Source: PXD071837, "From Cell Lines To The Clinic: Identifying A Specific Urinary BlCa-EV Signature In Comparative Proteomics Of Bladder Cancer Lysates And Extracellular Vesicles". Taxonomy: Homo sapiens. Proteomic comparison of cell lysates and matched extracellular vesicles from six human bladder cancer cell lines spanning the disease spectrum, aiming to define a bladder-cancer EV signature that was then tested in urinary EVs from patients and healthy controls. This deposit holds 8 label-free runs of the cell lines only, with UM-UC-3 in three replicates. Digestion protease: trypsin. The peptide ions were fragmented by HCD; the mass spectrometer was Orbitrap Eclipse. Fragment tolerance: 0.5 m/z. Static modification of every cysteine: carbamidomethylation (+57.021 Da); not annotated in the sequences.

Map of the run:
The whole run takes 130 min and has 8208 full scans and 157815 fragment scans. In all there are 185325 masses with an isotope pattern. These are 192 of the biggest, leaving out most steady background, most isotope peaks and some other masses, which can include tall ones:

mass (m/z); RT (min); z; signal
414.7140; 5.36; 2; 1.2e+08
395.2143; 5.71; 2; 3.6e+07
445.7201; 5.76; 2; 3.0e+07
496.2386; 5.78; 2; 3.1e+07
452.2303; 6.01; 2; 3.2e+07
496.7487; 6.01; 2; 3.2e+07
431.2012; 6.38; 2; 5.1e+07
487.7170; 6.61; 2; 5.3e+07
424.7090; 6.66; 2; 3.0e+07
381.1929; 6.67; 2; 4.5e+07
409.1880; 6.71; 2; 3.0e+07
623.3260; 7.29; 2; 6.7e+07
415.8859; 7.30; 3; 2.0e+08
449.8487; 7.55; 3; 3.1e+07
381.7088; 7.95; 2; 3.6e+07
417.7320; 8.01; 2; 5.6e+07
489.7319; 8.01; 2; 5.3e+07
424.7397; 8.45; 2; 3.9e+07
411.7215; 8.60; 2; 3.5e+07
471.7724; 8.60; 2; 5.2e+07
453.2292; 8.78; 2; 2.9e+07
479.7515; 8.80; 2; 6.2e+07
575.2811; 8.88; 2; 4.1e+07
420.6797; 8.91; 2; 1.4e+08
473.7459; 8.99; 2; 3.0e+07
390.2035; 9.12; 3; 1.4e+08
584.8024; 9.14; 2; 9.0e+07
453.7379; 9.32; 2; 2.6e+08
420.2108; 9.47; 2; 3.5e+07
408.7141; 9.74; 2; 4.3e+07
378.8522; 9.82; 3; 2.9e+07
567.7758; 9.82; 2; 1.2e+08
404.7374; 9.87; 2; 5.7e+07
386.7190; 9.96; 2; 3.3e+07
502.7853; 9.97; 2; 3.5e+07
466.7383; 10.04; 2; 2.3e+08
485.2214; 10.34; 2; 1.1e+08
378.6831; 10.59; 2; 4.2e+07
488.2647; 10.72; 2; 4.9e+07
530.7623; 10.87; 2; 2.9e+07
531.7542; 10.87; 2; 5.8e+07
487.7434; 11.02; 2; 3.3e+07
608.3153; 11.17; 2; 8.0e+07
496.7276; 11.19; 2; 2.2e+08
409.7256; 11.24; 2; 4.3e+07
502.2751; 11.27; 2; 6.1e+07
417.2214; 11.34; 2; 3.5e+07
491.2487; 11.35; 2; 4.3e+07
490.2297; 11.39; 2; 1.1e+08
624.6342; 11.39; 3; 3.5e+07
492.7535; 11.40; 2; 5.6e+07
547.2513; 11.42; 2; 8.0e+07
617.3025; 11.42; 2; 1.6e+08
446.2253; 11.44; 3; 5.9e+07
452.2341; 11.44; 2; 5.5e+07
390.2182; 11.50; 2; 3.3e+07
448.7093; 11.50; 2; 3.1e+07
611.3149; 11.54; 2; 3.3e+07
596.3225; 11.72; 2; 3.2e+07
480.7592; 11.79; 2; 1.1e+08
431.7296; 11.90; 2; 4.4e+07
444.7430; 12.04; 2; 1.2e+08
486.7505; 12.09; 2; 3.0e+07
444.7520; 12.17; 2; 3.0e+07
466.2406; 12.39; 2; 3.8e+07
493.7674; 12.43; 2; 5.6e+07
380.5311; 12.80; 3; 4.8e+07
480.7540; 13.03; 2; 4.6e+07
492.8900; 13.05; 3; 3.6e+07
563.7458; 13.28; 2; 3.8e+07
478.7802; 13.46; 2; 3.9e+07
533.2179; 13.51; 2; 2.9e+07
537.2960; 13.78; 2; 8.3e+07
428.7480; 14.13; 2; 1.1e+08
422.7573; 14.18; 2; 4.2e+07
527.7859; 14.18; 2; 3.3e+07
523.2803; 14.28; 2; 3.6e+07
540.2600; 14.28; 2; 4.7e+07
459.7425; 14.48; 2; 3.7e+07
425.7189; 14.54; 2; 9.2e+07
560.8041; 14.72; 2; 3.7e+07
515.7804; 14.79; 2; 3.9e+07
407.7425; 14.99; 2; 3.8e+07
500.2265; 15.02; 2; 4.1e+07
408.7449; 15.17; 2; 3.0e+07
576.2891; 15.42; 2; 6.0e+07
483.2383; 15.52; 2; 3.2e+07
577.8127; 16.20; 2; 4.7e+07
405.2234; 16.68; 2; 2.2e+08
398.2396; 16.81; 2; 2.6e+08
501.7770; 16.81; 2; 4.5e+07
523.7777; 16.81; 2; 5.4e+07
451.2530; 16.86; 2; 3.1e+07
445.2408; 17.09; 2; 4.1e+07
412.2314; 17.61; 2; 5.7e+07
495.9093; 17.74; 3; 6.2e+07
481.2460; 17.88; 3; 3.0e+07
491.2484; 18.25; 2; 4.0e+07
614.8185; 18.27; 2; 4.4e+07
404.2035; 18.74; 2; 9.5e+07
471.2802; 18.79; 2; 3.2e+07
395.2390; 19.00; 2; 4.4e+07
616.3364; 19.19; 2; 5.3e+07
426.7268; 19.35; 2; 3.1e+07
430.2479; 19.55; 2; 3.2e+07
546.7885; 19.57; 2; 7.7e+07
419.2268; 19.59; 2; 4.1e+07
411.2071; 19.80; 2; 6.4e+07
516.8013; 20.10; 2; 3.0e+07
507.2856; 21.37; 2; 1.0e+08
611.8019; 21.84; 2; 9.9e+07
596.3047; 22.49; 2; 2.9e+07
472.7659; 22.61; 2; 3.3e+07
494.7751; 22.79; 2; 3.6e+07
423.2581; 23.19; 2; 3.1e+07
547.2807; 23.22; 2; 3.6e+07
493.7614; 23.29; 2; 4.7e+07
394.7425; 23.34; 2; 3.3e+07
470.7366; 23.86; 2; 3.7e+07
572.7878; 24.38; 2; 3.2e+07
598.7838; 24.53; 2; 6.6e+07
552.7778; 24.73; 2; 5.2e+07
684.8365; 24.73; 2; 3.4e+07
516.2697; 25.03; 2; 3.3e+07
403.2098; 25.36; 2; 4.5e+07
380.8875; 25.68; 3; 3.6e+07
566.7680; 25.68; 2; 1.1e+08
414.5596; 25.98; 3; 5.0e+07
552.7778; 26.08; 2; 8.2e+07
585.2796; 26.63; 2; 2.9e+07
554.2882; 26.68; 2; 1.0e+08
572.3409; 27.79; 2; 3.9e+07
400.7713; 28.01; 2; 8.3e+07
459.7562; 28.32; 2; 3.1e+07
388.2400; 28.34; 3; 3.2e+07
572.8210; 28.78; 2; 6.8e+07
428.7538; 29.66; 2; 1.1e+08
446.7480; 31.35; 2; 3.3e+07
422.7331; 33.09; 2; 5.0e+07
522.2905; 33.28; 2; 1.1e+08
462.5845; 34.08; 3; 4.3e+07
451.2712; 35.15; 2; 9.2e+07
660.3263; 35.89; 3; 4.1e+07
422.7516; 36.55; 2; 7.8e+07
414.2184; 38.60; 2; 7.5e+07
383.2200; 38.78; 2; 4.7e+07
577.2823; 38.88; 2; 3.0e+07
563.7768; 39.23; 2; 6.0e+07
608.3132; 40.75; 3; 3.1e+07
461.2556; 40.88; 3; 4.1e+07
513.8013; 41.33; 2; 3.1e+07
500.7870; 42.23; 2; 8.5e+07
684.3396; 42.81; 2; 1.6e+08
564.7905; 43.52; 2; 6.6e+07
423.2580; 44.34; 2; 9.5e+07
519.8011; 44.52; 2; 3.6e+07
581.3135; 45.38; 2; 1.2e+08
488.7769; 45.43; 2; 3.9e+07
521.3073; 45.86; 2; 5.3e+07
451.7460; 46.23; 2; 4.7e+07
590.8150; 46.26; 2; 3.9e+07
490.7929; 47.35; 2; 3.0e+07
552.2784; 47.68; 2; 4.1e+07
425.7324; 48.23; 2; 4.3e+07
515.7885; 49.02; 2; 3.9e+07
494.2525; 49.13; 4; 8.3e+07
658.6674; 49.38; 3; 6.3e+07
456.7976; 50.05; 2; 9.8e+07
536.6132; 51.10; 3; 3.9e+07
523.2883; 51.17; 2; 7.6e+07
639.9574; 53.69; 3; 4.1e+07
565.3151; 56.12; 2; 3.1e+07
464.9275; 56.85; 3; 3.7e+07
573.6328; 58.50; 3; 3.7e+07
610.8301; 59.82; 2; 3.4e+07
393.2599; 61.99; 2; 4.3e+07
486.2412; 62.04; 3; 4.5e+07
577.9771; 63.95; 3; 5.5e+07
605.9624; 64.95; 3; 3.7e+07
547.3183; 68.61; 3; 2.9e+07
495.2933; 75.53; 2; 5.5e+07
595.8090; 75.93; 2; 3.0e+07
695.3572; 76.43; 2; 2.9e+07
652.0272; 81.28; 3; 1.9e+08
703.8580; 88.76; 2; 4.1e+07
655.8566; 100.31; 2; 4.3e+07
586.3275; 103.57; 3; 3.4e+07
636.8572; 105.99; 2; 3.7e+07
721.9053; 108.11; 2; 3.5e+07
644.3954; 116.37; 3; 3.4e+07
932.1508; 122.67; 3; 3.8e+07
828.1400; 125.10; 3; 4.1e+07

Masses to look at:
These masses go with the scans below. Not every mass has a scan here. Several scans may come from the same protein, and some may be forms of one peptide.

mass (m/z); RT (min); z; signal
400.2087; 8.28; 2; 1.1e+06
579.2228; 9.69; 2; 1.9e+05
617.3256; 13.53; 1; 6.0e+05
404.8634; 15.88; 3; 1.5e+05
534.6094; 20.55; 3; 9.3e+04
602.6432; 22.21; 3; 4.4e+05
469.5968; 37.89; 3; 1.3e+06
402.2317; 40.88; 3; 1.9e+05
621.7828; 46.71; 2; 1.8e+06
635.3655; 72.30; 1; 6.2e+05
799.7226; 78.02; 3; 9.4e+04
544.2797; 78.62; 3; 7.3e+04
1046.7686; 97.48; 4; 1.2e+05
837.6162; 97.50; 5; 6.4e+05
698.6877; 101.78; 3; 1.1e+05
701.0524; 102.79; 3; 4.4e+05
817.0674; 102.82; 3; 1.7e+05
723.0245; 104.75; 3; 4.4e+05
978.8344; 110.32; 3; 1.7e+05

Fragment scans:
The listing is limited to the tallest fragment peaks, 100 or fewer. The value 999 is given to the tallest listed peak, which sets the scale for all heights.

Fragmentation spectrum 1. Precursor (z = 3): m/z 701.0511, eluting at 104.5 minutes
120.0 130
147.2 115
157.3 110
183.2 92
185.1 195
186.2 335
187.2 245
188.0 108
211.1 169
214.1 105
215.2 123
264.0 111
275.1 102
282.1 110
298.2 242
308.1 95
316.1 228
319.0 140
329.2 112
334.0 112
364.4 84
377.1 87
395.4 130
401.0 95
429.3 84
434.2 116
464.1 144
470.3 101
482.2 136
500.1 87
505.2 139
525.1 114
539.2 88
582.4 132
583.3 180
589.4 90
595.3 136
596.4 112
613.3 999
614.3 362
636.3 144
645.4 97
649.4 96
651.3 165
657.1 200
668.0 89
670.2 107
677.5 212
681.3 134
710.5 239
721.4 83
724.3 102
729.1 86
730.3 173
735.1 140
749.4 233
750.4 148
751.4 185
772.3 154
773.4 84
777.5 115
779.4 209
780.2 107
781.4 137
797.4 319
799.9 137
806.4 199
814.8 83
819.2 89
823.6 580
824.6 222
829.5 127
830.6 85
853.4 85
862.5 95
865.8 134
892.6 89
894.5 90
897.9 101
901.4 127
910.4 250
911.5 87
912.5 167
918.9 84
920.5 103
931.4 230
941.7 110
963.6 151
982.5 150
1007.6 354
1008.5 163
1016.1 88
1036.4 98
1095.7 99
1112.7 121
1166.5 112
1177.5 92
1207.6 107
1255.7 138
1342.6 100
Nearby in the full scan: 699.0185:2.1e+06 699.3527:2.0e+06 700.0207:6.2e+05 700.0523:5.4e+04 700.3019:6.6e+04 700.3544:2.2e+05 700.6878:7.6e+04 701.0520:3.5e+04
Hits:
#1 LALPMSPSPLSPSPIPSPNAK	0.99
Protein: Tumor necrosis factor receptor superfamily member 21 (TNFRSF21, O75509)
Peak labels:
y1 147.2
b2 185.1
y4++ 215.2
b3 298.2
b4 395.4
y4 429.3
y6 or b6 613.3
b8-H2O or y16-H2O++ 779.4
b8 797.4
y8 823.6
y8 isotope 824.6
b9 894.5
y9 910.4
y9 isotope 911.5
y10 or b10 1007.6

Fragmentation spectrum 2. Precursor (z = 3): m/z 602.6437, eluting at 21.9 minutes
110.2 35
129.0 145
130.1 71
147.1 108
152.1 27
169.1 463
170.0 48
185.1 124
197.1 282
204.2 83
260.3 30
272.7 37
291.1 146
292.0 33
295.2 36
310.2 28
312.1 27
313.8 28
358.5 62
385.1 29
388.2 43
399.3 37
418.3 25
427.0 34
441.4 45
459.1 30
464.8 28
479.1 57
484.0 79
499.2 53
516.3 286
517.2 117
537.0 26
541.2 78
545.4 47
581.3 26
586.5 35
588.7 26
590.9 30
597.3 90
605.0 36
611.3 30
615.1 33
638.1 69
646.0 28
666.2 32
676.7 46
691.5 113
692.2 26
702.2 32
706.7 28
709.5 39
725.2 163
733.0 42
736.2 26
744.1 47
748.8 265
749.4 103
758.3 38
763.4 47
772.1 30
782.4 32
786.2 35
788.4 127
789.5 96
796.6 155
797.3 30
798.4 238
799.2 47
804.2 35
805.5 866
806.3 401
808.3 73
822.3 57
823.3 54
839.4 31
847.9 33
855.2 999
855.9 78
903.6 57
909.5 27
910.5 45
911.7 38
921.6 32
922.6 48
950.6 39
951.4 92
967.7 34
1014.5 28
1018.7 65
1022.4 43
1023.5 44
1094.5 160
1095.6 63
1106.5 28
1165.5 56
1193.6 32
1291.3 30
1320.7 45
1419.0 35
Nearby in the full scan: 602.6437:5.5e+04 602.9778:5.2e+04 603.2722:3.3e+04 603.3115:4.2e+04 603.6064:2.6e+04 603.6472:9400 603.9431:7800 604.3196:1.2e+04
Hits:
#1 PVLDRPPQDSNAPGASGK	0.99
Protein: Polypeptide N-acetylgalactosaminyltransferase 3 (GALNT3, Q14435)
Peak labels:
y1 147.1
a2 169.1
b2 197.1
y2 204.2
y3 291.1
b3 310.2
y6-NH3 499.2
y6 516.3
y6 isotope 517.2
b5 581.3
b12++ 646.0
y14++ 691.5
y15++ 748.8
y9 788.4
y16-H2O++ 796.6
y16++ 805.5
y17++ 855.2
b9 1018.7

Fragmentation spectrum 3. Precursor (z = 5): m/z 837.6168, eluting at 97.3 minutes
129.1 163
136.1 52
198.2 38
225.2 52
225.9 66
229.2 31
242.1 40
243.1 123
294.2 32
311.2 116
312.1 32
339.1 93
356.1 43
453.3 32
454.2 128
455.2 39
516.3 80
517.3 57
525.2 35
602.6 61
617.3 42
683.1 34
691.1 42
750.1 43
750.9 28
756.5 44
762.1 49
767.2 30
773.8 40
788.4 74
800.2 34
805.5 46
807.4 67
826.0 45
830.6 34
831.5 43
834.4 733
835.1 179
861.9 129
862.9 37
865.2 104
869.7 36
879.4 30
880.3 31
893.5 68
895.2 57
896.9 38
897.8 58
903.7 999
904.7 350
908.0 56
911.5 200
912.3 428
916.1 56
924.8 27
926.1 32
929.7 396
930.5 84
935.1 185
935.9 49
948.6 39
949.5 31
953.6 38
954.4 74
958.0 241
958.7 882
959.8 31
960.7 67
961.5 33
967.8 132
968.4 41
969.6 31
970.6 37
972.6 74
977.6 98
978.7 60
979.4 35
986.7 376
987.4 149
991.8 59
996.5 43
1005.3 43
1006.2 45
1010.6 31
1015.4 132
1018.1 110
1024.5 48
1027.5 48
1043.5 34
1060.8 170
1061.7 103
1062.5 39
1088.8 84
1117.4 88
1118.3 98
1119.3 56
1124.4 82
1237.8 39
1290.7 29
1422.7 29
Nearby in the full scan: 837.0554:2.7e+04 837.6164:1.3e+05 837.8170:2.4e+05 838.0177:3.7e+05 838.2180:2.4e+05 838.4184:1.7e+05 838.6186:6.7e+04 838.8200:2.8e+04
Hits:
#1 QNIDAGERPCLQGYYTAAELKPVLDRPPQDSNAPGASGK	0.99
Protein: Polypeptide N-acetylgalactosaminyltransferase 3 (GALNT3, Q14435)
Peak labels:
y1-H2O 129.1
Y immonium 136.1
b2-H2O 225.2
b2 243.1
b3-NH3 339.1
b3 356.1
b4-H2O 453.3
b4-NH3 454.2
b4-NH3 isotope 455.2
y6 516.3
b5-NH3 525.2
y9 788.4
y25+++ 861.9
y18++ or y10 903.7
y27+++ or b25+++ 935.1
y19-H2O++ 958.7
y19++ 967.8
y28+++ 977.6
b26+++ 987.4
y29+++ or y20-H2O++ 1015.4
y21++ 1088.8
b20-H2O++ or b20-NH3++ 1117.4
y22++ or b10-NH3 1124.4

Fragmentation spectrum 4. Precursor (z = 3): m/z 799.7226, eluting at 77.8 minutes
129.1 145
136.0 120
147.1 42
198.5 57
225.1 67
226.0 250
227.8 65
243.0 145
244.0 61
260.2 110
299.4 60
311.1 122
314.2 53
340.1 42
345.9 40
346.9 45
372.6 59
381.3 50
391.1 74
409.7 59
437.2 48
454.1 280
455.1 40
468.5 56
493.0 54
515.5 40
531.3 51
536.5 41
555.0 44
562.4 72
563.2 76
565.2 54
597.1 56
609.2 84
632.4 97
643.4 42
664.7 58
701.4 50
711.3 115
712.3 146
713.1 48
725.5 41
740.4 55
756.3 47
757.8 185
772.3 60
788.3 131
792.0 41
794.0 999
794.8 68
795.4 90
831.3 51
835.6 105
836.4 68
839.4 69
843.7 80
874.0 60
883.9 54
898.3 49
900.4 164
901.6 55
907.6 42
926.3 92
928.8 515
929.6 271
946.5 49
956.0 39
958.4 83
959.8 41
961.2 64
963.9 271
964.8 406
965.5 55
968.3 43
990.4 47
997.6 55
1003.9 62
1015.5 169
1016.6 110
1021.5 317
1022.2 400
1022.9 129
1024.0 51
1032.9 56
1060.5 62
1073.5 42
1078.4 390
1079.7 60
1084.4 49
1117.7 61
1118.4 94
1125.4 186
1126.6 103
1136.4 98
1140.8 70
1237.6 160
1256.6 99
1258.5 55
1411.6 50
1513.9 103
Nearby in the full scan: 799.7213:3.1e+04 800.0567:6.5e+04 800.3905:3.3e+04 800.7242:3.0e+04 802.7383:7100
Hits:
#1 QNIDAGERPCLQGYYTAAELK	0.98
Protein: Polypeptide N-acetylgalactosaminyltransferase 3 (GALNT3, Q14435)
Peak labels:
y1-H2O 129.1
Y immonium 136.0
y1 147.1
b2-H2O 225.1
b2-NH3 226.0
b2 243.0
y2 260.2
b4-NH3 454.1
b4-NH3 isotope 455.1
y5 531.3
y6 632.4
b7-NH3 or b13-H2O++ 711.3
y13++ 757.8
precursor-H2O+++ 794.0
y7 795.4
y14++ 835.6
y15++ 900.4
y16++ 928.8
y8 958.4
y17++ 963.9
y9 1015.5
y9 isotope 1016.6
y18++ 1021.5
y19++ 1078.4
b11-NH3 1237.6
y11 1256.6
y13 1513.9

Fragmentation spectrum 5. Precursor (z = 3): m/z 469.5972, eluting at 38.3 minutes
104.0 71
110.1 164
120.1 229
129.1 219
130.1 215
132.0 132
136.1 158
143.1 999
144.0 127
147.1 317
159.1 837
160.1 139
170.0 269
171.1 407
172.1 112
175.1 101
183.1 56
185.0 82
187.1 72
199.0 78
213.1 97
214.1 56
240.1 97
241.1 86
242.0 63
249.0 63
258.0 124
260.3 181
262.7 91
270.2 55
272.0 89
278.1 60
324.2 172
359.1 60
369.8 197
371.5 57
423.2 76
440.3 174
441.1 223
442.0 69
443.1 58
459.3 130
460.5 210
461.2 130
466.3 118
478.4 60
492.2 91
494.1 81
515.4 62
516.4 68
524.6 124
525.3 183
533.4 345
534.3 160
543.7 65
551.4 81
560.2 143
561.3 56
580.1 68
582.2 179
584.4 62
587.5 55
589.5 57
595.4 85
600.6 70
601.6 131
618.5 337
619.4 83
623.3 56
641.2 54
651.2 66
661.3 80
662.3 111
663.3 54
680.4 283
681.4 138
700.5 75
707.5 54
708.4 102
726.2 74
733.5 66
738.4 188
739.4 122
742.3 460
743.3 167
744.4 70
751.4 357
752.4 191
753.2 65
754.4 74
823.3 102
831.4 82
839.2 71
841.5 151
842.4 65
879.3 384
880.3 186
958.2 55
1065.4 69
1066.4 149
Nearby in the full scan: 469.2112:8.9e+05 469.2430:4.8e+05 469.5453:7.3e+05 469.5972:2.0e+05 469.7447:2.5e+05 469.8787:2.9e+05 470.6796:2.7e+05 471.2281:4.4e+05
Hits:
#1 RTNSTFNQVVLK	0.80
Protein: Large ribosomal subunit protein eL18 (RPL18, Q07020), if the peptide is right
Peak labels:
F immonium 120.1
a1 or y1-H2O 129.1
y1 147.1
b2-H2O 240.1
b2 258.0
y2 260.3
y4-H2O 440.3
b4 459.3
b9++ 525.3
b5 560.2
b5 isotope 561.3
y6 700.5
b6 707.5

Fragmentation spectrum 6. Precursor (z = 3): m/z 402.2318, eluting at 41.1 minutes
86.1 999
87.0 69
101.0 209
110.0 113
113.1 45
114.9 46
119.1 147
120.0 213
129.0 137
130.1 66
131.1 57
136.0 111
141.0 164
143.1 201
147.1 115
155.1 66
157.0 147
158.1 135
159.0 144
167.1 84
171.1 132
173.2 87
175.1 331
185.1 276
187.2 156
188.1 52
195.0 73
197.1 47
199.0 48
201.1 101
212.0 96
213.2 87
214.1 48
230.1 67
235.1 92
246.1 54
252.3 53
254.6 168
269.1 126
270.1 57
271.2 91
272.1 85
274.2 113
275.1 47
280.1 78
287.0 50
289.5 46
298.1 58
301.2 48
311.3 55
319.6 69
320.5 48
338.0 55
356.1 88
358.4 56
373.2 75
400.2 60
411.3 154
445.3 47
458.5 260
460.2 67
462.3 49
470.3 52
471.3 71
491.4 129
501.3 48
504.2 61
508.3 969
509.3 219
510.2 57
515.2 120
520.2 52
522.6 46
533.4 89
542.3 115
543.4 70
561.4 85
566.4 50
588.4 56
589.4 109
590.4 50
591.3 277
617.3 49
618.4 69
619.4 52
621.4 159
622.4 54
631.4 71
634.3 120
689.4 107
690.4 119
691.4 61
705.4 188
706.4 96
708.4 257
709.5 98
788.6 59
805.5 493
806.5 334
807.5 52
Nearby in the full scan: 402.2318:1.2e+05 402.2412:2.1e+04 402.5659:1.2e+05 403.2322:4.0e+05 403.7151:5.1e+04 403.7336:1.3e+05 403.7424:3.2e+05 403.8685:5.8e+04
Hits:
#1 LGTQPSLPHVR	0.99
Protein: Ubiquitin carboxyl-terminal hydrolase 33 (USP33, Q8TEY7)
Peak labels:
L/I immonium 86.1
H immonium 110.0
a2 143.1
b2 171.1
y1 175.1
y2 274.2
y5++ 311.3
b4 400.2
y3 411.3
y4 508.3
y4 isotope 509.3
y5 621.4
y5 isotope 622.4
y6 708.4
y6 isotope 709.5
y7 805.5

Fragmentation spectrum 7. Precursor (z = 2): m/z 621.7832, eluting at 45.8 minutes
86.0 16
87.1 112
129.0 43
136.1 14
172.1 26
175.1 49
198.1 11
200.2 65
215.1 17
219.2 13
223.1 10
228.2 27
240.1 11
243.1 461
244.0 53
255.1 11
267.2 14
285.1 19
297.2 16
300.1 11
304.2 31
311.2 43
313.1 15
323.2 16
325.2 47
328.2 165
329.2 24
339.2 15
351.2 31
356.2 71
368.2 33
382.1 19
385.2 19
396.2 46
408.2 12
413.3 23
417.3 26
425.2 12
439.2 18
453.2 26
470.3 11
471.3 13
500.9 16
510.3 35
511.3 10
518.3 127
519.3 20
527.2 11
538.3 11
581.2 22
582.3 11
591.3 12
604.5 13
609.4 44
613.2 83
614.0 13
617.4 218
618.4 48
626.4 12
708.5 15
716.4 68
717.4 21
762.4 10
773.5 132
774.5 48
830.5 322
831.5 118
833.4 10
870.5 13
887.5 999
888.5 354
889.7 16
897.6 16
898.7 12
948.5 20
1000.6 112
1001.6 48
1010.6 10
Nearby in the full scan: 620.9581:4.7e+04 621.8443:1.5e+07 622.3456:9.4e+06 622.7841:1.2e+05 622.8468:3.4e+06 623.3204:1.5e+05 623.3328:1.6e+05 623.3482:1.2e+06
Hits:
#1 KNGLPCYNNY	0.95
Protein: Isoform Vint of Versican core protein (VCAN, P13611-5)
Peak labels:
b2 243.1
b4-NH3 396.2
b4 413.3
b5 510.3
b5 isotope 511.3
precursor-H2O++ 613.2
y5-NH3 716.4
y5-NH3 isotope 717.4
y6 830.5
y6 isotope 831.5
y8 1000.6
y8 isotope 1001.6

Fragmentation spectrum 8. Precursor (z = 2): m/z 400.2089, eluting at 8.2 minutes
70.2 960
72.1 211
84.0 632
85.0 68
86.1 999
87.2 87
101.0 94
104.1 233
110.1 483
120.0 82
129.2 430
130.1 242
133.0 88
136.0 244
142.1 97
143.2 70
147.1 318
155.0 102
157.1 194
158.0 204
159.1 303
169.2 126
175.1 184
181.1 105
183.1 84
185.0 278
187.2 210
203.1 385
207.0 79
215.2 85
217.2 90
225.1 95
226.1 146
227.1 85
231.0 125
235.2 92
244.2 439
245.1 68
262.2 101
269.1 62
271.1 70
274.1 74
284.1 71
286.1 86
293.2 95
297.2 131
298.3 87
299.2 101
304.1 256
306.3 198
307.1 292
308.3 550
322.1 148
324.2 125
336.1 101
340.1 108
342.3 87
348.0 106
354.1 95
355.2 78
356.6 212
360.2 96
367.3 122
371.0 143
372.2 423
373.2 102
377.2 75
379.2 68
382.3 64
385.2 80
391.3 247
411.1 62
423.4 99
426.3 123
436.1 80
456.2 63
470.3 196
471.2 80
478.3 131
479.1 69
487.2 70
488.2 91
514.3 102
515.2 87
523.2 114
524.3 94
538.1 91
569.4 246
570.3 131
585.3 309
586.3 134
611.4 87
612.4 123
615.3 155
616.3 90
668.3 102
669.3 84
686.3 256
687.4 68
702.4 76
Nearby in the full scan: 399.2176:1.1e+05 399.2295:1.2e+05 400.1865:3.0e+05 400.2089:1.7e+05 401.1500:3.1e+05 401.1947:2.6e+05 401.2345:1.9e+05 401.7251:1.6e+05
Hits:
#1 SPHSFPK	0.99
Protein: Polypeptide N-acetylgalactosaminyltransferase 3 (GALNT3, Q14435)
Peak labels:
P immonium 70.2
H immonium 110.1
F immonium 120.0
y1-H2O 129.2
y1 147.1
a2 157.1
b2 185.0
y2 244.2
b3-H2O 304.1
y5++ 308.3
b3 322.1
y4 478.3
y5 615.3

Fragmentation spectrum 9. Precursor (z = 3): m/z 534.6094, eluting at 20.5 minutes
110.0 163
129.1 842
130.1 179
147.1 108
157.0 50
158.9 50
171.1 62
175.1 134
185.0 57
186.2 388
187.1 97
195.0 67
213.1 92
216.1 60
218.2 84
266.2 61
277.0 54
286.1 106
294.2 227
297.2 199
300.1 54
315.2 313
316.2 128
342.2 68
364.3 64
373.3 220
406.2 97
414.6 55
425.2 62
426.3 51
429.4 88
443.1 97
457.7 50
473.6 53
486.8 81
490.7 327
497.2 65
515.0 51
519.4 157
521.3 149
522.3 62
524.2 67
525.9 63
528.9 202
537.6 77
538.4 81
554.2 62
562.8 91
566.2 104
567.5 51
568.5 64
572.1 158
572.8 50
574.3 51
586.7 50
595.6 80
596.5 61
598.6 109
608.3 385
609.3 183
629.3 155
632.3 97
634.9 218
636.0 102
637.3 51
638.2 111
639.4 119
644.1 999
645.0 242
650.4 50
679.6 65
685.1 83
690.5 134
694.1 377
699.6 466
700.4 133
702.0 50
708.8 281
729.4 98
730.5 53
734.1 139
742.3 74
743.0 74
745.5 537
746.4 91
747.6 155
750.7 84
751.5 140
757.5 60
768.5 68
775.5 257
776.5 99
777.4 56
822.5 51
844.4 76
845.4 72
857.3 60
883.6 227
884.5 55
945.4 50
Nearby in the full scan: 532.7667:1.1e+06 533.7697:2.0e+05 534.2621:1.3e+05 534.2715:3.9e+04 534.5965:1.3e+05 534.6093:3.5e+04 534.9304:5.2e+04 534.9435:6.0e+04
Hits:
#1 TNEDQREPILSTAK	0.99
Protein: Solute carrier family 2, facilitated glucose transporter member 10 (SLC2A10, O95528)
Peak labels:
y1-H2O 129.1
y1 147.1
b2 216.1
y2 218.2
y4 406.2
b4-NH3 443.1
y5 519.4
precursor-H2O+++ 528.9
y10++ 572.1
y11++ 629.3
y6 632.3
y12++ 694.1
y7 729.4
y7 isotope 730.5

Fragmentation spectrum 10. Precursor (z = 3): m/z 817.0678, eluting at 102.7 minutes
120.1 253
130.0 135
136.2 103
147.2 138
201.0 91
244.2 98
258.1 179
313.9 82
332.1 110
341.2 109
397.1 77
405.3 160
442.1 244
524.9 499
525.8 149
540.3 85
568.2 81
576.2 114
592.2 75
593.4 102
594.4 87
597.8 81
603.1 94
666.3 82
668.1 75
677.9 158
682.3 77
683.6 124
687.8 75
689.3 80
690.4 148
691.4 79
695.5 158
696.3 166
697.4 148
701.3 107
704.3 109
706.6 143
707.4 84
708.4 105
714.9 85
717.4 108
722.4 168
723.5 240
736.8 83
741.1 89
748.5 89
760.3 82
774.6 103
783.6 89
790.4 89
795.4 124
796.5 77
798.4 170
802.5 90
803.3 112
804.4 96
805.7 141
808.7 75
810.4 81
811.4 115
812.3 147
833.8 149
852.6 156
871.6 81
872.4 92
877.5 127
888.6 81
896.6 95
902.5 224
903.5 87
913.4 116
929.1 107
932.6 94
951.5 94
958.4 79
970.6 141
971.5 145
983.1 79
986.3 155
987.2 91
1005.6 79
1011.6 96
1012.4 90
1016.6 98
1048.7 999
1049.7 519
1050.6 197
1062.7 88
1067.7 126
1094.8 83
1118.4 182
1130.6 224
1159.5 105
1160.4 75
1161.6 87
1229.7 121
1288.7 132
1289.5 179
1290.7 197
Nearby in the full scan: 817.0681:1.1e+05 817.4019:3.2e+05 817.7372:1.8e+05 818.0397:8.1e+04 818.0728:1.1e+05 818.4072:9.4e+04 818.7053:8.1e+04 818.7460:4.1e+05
Hits:
#1 PCFYQNFSDEIPVEHQVLVK	0.99
Protein: Secretory carrier-associated membrane protein 4 (SCAMP4, Q969E2)
Peak labels:
F immonium 120.1
Y immonium 136.2
y1 147.2
b2 258.1
b3 405.3
y9++ 524.9
a4 540.3
b4 568.2
b5 696.3
b11++ 701.3
y6 723.5
b6 810.4
y7 852.6
y15++ 877.5
b15++ or y16-H2O++ 932.6
y8 951.5
y9 1048.7
y9 isotope 1049.7
b9 1159.5
b9 isotope 1160.4
y11 1290.7

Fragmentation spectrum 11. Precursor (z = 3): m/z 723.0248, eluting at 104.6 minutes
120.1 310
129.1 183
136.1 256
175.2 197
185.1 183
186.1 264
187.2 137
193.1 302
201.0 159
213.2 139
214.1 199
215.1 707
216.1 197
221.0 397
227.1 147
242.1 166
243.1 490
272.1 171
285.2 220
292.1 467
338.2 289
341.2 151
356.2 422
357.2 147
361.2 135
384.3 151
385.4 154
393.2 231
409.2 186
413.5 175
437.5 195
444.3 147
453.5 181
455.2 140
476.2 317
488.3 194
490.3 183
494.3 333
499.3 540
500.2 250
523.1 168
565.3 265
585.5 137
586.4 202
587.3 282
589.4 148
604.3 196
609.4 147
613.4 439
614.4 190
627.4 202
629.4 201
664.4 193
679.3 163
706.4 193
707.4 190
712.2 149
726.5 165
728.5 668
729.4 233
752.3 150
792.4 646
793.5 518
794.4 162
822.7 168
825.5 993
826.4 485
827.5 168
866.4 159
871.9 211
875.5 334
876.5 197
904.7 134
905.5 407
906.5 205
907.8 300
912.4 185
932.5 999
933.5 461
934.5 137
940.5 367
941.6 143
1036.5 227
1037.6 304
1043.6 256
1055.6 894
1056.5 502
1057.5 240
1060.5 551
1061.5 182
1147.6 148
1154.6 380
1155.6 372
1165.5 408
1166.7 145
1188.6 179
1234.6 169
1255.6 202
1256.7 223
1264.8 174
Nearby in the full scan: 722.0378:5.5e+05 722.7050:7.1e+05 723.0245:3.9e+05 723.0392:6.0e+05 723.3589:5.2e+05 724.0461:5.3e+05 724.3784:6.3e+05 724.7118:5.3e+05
Hits: not identified

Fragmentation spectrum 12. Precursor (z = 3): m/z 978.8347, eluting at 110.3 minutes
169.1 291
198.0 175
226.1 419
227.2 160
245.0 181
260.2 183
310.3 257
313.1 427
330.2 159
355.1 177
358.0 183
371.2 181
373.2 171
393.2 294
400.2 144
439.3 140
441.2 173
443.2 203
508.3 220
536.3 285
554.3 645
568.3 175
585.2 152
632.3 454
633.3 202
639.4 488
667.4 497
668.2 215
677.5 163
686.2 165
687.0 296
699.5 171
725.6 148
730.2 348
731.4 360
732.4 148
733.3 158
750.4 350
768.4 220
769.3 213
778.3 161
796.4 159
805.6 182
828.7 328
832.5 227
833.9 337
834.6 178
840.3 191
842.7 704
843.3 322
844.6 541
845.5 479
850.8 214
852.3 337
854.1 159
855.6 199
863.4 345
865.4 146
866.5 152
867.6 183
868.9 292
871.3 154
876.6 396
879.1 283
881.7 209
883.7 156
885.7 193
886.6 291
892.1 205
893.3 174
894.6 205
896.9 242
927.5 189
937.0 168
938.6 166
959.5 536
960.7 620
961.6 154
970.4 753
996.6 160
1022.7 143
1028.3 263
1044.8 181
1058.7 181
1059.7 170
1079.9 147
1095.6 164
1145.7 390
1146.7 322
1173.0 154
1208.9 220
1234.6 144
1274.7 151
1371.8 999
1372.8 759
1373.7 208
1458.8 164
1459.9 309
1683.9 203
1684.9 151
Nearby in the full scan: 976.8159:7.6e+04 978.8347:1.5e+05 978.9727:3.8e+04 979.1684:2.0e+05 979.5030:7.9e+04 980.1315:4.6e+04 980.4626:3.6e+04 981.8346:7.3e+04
Hits:
#1 EDLPVITIDPASPQSPESVDLVNEELK	0.99
Protein: Sodium/hydrogen exchanger 1 (SLC9A1, P19634)
Peak labels:
b2 245.0
y2 260.2
a3 330.2
b5-H2O 536.3
b5 554.3
y5 632.3
y5 isotope 633.3
a6 639.4
b6 667.4
b6 isotope 668.2
y13++ 730.2
y6 731.4
y6 isotope 732.4
b7-H2O 750.4
b7 768.4
y15++ 842.7
y7 844.6
b8 881.7
y8 959.5
y18++ 970.4
b9 996.6
y9 1058.7
y10 1145.7
y10 isotope 1146.7
y11 1274.7
y12 1371.8
y12 isotope 1372.8
y13 1458.8
y15 1683.9
y15 isotope 1684.9

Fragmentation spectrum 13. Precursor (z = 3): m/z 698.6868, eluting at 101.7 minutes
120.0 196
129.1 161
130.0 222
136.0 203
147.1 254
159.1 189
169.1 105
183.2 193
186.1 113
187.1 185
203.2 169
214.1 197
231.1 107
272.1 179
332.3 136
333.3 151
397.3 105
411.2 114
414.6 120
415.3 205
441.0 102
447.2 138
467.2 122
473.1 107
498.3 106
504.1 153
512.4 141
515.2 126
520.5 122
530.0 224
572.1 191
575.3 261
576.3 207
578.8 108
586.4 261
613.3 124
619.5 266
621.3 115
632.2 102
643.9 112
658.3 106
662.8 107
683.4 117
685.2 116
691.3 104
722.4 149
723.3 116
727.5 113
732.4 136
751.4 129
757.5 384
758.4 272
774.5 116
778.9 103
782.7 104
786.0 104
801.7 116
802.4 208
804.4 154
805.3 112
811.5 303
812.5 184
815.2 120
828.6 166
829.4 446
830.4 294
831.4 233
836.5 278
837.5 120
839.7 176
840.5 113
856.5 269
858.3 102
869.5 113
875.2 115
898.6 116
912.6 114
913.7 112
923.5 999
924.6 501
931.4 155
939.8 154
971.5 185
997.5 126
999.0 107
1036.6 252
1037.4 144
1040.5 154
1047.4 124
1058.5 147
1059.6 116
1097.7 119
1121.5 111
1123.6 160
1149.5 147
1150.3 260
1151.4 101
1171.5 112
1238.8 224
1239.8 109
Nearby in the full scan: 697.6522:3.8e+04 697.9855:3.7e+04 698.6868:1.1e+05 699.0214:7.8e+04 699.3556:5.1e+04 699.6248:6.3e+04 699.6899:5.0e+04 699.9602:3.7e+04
Hits:
#1 GRPGSGTSGVDSLSNFIESVK	0.99
Protein: RNA-binding protein 12B (RBM12B, Q8IXT5)
Peak labels:
F immonium 120.0
y1-H2O 129.1
y1 147.1
a2 186.1
b2 214.1
y3 333.3
b6 512.4
b12++ 530.0
y5 575.3
b13++ 586.4
b7 613.3
b8-NH3 683.4
y6 722.4
b9 757.5
y16-H2O++ 811.5
y7 836.5
y7 isotope 837.5
b10 856.5
y8 923.5
y8 isotope 924.6
b11 971.5
y9 1036.6
y9 isotope 1037.4
b12 1058.5
b12 isotope 1059.6
y10 1123.6
b13 1171.5
y11 1238.8
y11 isotope 1239.8

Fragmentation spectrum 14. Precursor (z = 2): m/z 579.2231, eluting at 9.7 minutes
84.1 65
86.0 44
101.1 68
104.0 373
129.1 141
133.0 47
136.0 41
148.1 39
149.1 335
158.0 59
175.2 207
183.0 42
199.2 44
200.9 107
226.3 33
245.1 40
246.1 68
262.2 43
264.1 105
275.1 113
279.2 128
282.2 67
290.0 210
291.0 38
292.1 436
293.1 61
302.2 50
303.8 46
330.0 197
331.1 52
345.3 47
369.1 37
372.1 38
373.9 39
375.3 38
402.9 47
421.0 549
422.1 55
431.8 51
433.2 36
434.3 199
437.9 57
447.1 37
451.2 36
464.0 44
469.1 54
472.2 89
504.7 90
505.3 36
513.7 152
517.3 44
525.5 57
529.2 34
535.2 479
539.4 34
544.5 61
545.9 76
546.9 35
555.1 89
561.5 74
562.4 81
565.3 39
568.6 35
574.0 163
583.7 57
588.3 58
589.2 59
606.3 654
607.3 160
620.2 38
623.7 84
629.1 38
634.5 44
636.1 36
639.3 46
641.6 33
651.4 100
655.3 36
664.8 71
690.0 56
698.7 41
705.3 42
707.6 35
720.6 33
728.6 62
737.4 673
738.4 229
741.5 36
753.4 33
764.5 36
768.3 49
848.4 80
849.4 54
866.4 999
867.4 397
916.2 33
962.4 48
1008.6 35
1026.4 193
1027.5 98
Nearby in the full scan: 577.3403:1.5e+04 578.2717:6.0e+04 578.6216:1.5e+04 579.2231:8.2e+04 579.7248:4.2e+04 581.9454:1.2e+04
Hits:
#1 MCEMATSGDR	0.99
Protein: MARVEL domain-containing protein 2 (MARVELD2, Q8N4S9)
Peak labels:
y1 175.2
a2 264.1
b2-NH3 275.1
y2 290.0
b2 292.1
b3 421.0
b3 isotope 422.1
y4 434.3
y9-H2O++ 504.7
y9++ 513.7
y5-H2O 517.3
y5 535.2
y6-H2O 588.3
y6 606.3
y6 isotope 607.3
y7 737.4
y7 isotope 738.4
y8-H2O 848.4
y8 866.4
y8 isotope 867.4
y9 1026.4
y9 isotope 1027.5

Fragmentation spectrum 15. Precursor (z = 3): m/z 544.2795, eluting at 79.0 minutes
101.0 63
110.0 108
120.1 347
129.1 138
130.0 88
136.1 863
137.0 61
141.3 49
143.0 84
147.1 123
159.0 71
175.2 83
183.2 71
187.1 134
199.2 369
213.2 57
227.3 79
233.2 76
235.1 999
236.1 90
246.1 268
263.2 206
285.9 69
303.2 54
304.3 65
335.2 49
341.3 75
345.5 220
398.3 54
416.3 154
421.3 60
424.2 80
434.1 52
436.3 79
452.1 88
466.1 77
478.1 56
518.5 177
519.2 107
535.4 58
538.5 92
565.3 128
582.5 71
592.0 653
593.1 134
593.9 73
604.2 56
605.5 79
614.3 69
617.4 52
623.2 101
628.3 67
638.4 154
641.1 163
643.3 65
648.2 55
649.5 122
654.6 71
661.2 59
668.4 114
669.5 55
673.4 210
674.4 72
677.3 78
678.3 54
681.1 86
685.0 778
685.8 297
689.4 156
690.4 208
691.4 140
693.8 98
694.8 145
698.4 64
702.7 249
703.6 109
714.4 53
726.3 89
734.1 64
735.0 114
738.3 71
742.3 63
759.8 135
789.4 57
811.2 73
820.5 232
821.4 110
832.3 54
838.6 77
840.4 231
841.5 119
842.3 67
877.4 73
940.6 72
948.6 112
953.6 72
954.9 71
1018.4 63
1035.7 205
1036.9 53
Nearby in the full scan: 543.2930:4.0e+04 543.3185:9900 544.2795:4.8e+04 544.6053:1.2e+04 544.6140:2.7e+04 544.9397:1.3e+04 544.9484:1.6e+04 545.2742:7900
Hits:
#1 YVADFSQFEQIRK	0.99
Protein: ATP-sensitive inward rectifier potassium channel 15 (KCNJ15, Q99712)
Peak labels:
F immonium 120.1
y1-H2O 129.1
Y immonium 136.1
y1 147.1
a2 235.1
b2 263.2
y2 303.2
y3 416.3
y8++ 518.5
precursor-H2O+++ 538.5
y9++ 592.0
y10++ 649.5
y5 673.4
y5 isotope 674.4
y11++ 685.0
y6 820.5
y6 isotope 821.4
y7 948.6
y8 1035.7
y8 isotope 1036.9

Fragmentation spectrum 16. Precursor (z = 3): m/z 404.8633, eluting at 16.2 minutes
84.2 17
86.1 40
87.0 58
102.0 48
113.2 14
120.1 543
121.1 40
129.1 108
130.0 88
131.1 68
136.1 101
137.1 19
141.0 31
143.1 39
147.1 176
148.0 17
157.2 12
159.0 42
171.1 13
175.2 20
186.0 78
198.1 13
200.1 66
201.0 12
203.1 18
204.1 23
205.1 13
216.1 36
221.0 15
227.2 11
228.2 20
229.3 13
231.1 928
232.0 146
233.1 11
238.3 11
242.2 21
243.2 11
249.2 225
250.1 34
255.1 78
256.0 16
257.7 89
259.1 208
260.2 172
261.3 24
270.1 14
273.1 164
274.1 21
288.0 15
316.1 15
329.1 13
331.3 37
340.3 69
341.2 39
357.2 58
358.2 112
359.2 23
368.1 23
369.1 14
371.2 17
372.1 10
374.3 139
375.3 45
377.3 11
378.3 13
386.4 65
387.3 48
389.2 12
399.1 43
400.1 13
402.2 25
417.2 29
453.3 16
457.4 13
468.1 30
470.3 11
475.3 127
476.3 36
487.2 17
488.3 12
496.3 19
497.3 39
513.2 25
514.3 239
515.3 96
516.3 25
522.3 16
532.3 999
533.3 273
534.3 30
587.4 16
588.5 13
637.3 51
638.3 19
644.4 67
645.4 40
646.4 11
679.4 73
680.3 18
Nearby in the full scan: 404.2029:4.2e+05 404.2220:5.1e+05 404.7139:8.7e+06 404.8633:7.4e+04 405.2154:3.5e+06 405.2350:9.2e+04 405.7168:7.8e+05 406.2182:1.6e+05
Hits:
#1 FASCVDASGGLK selected as M+1	0.99
Protein: RNA-binding protein 12B (RBM12B, Q8IXT5)
Peak labels:
L/I immonium 86.1
F immonium 120.1
y1-H2O 129.1
y1 147.1
y5++ 231.1
y6-H2O++ 257.7
y4 374.3
y4 isotope 375.3
y10++ 497.3
y6-H2O 514.3
y6-H2O isotope 515.3
y6 532.3

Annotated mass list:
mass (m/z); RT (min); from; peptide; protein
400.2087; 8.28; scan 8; SPHSFPK; GALNT3
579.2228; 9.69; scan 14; MCEMATSGDR; MARVELD2
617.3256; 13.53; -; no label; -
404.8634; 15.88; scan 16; FASCVDASGGLK selected as M+1; RBM12B
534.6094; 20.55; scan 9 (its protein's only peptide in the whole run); TNEDQREPILSTAK; SLC2A10 (rests on one peptide)
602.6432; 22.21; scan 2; PVLDRPPQDSNAPGASGK; GALNT3
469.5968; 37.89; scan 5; RTNSTFNQVVLK (uncertain); RPL18, if the peptide is right
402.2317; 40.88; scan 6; LGTQPSLPHVR; USP33
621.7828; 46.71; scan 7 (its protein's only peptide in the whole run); KNGLPCYNNY; VCAN (rests on one peptide)
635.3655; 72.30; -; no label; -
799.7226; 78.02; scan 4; QNIDAGERPCLQGYYTAAELK; GALNT3
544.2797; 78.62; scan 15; YVADFSQFEQIRK; KCNJ15
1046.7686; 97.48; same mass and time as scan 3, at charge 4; QNIDAGERPCLQGYYTAAELKPVLDRPPQDSNAPGASGK; GALNT3
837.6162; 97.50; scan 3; QNIDAGERPCLQGYYTAAELKPVLDRPPQDSNAPGASGK; GALNT3
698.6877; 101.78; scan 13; GRPGSGTSGVDSLSNFIESVK; RBM12B
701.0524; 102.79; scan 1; LALPMSPSPLSPSPIPSPNAK; TNFRSF21
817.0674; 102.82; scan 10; PCFYQNFSDEIPVEHQVLVK; SCAMP4
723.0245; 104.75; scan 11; no label; -
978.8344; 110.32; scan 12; EDLPVITIDPASPQSPESVDLVNEELK; SLC9A1

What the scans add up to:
- Scans 2, 3, 4 and 8: 4 peptides of Polypeptide N-acetylgalactosaminyltransferase 3 (GALNT3, Q14435). These scans cover residues 88-126 and 421-427 of its 633 residues.
- Scans 13 and 16: 2 peptides of RNA-binding protein 12B (RBM12B, Q8IXT5). These scans cover residues 94-114 and 201-212 of its 1001 residues.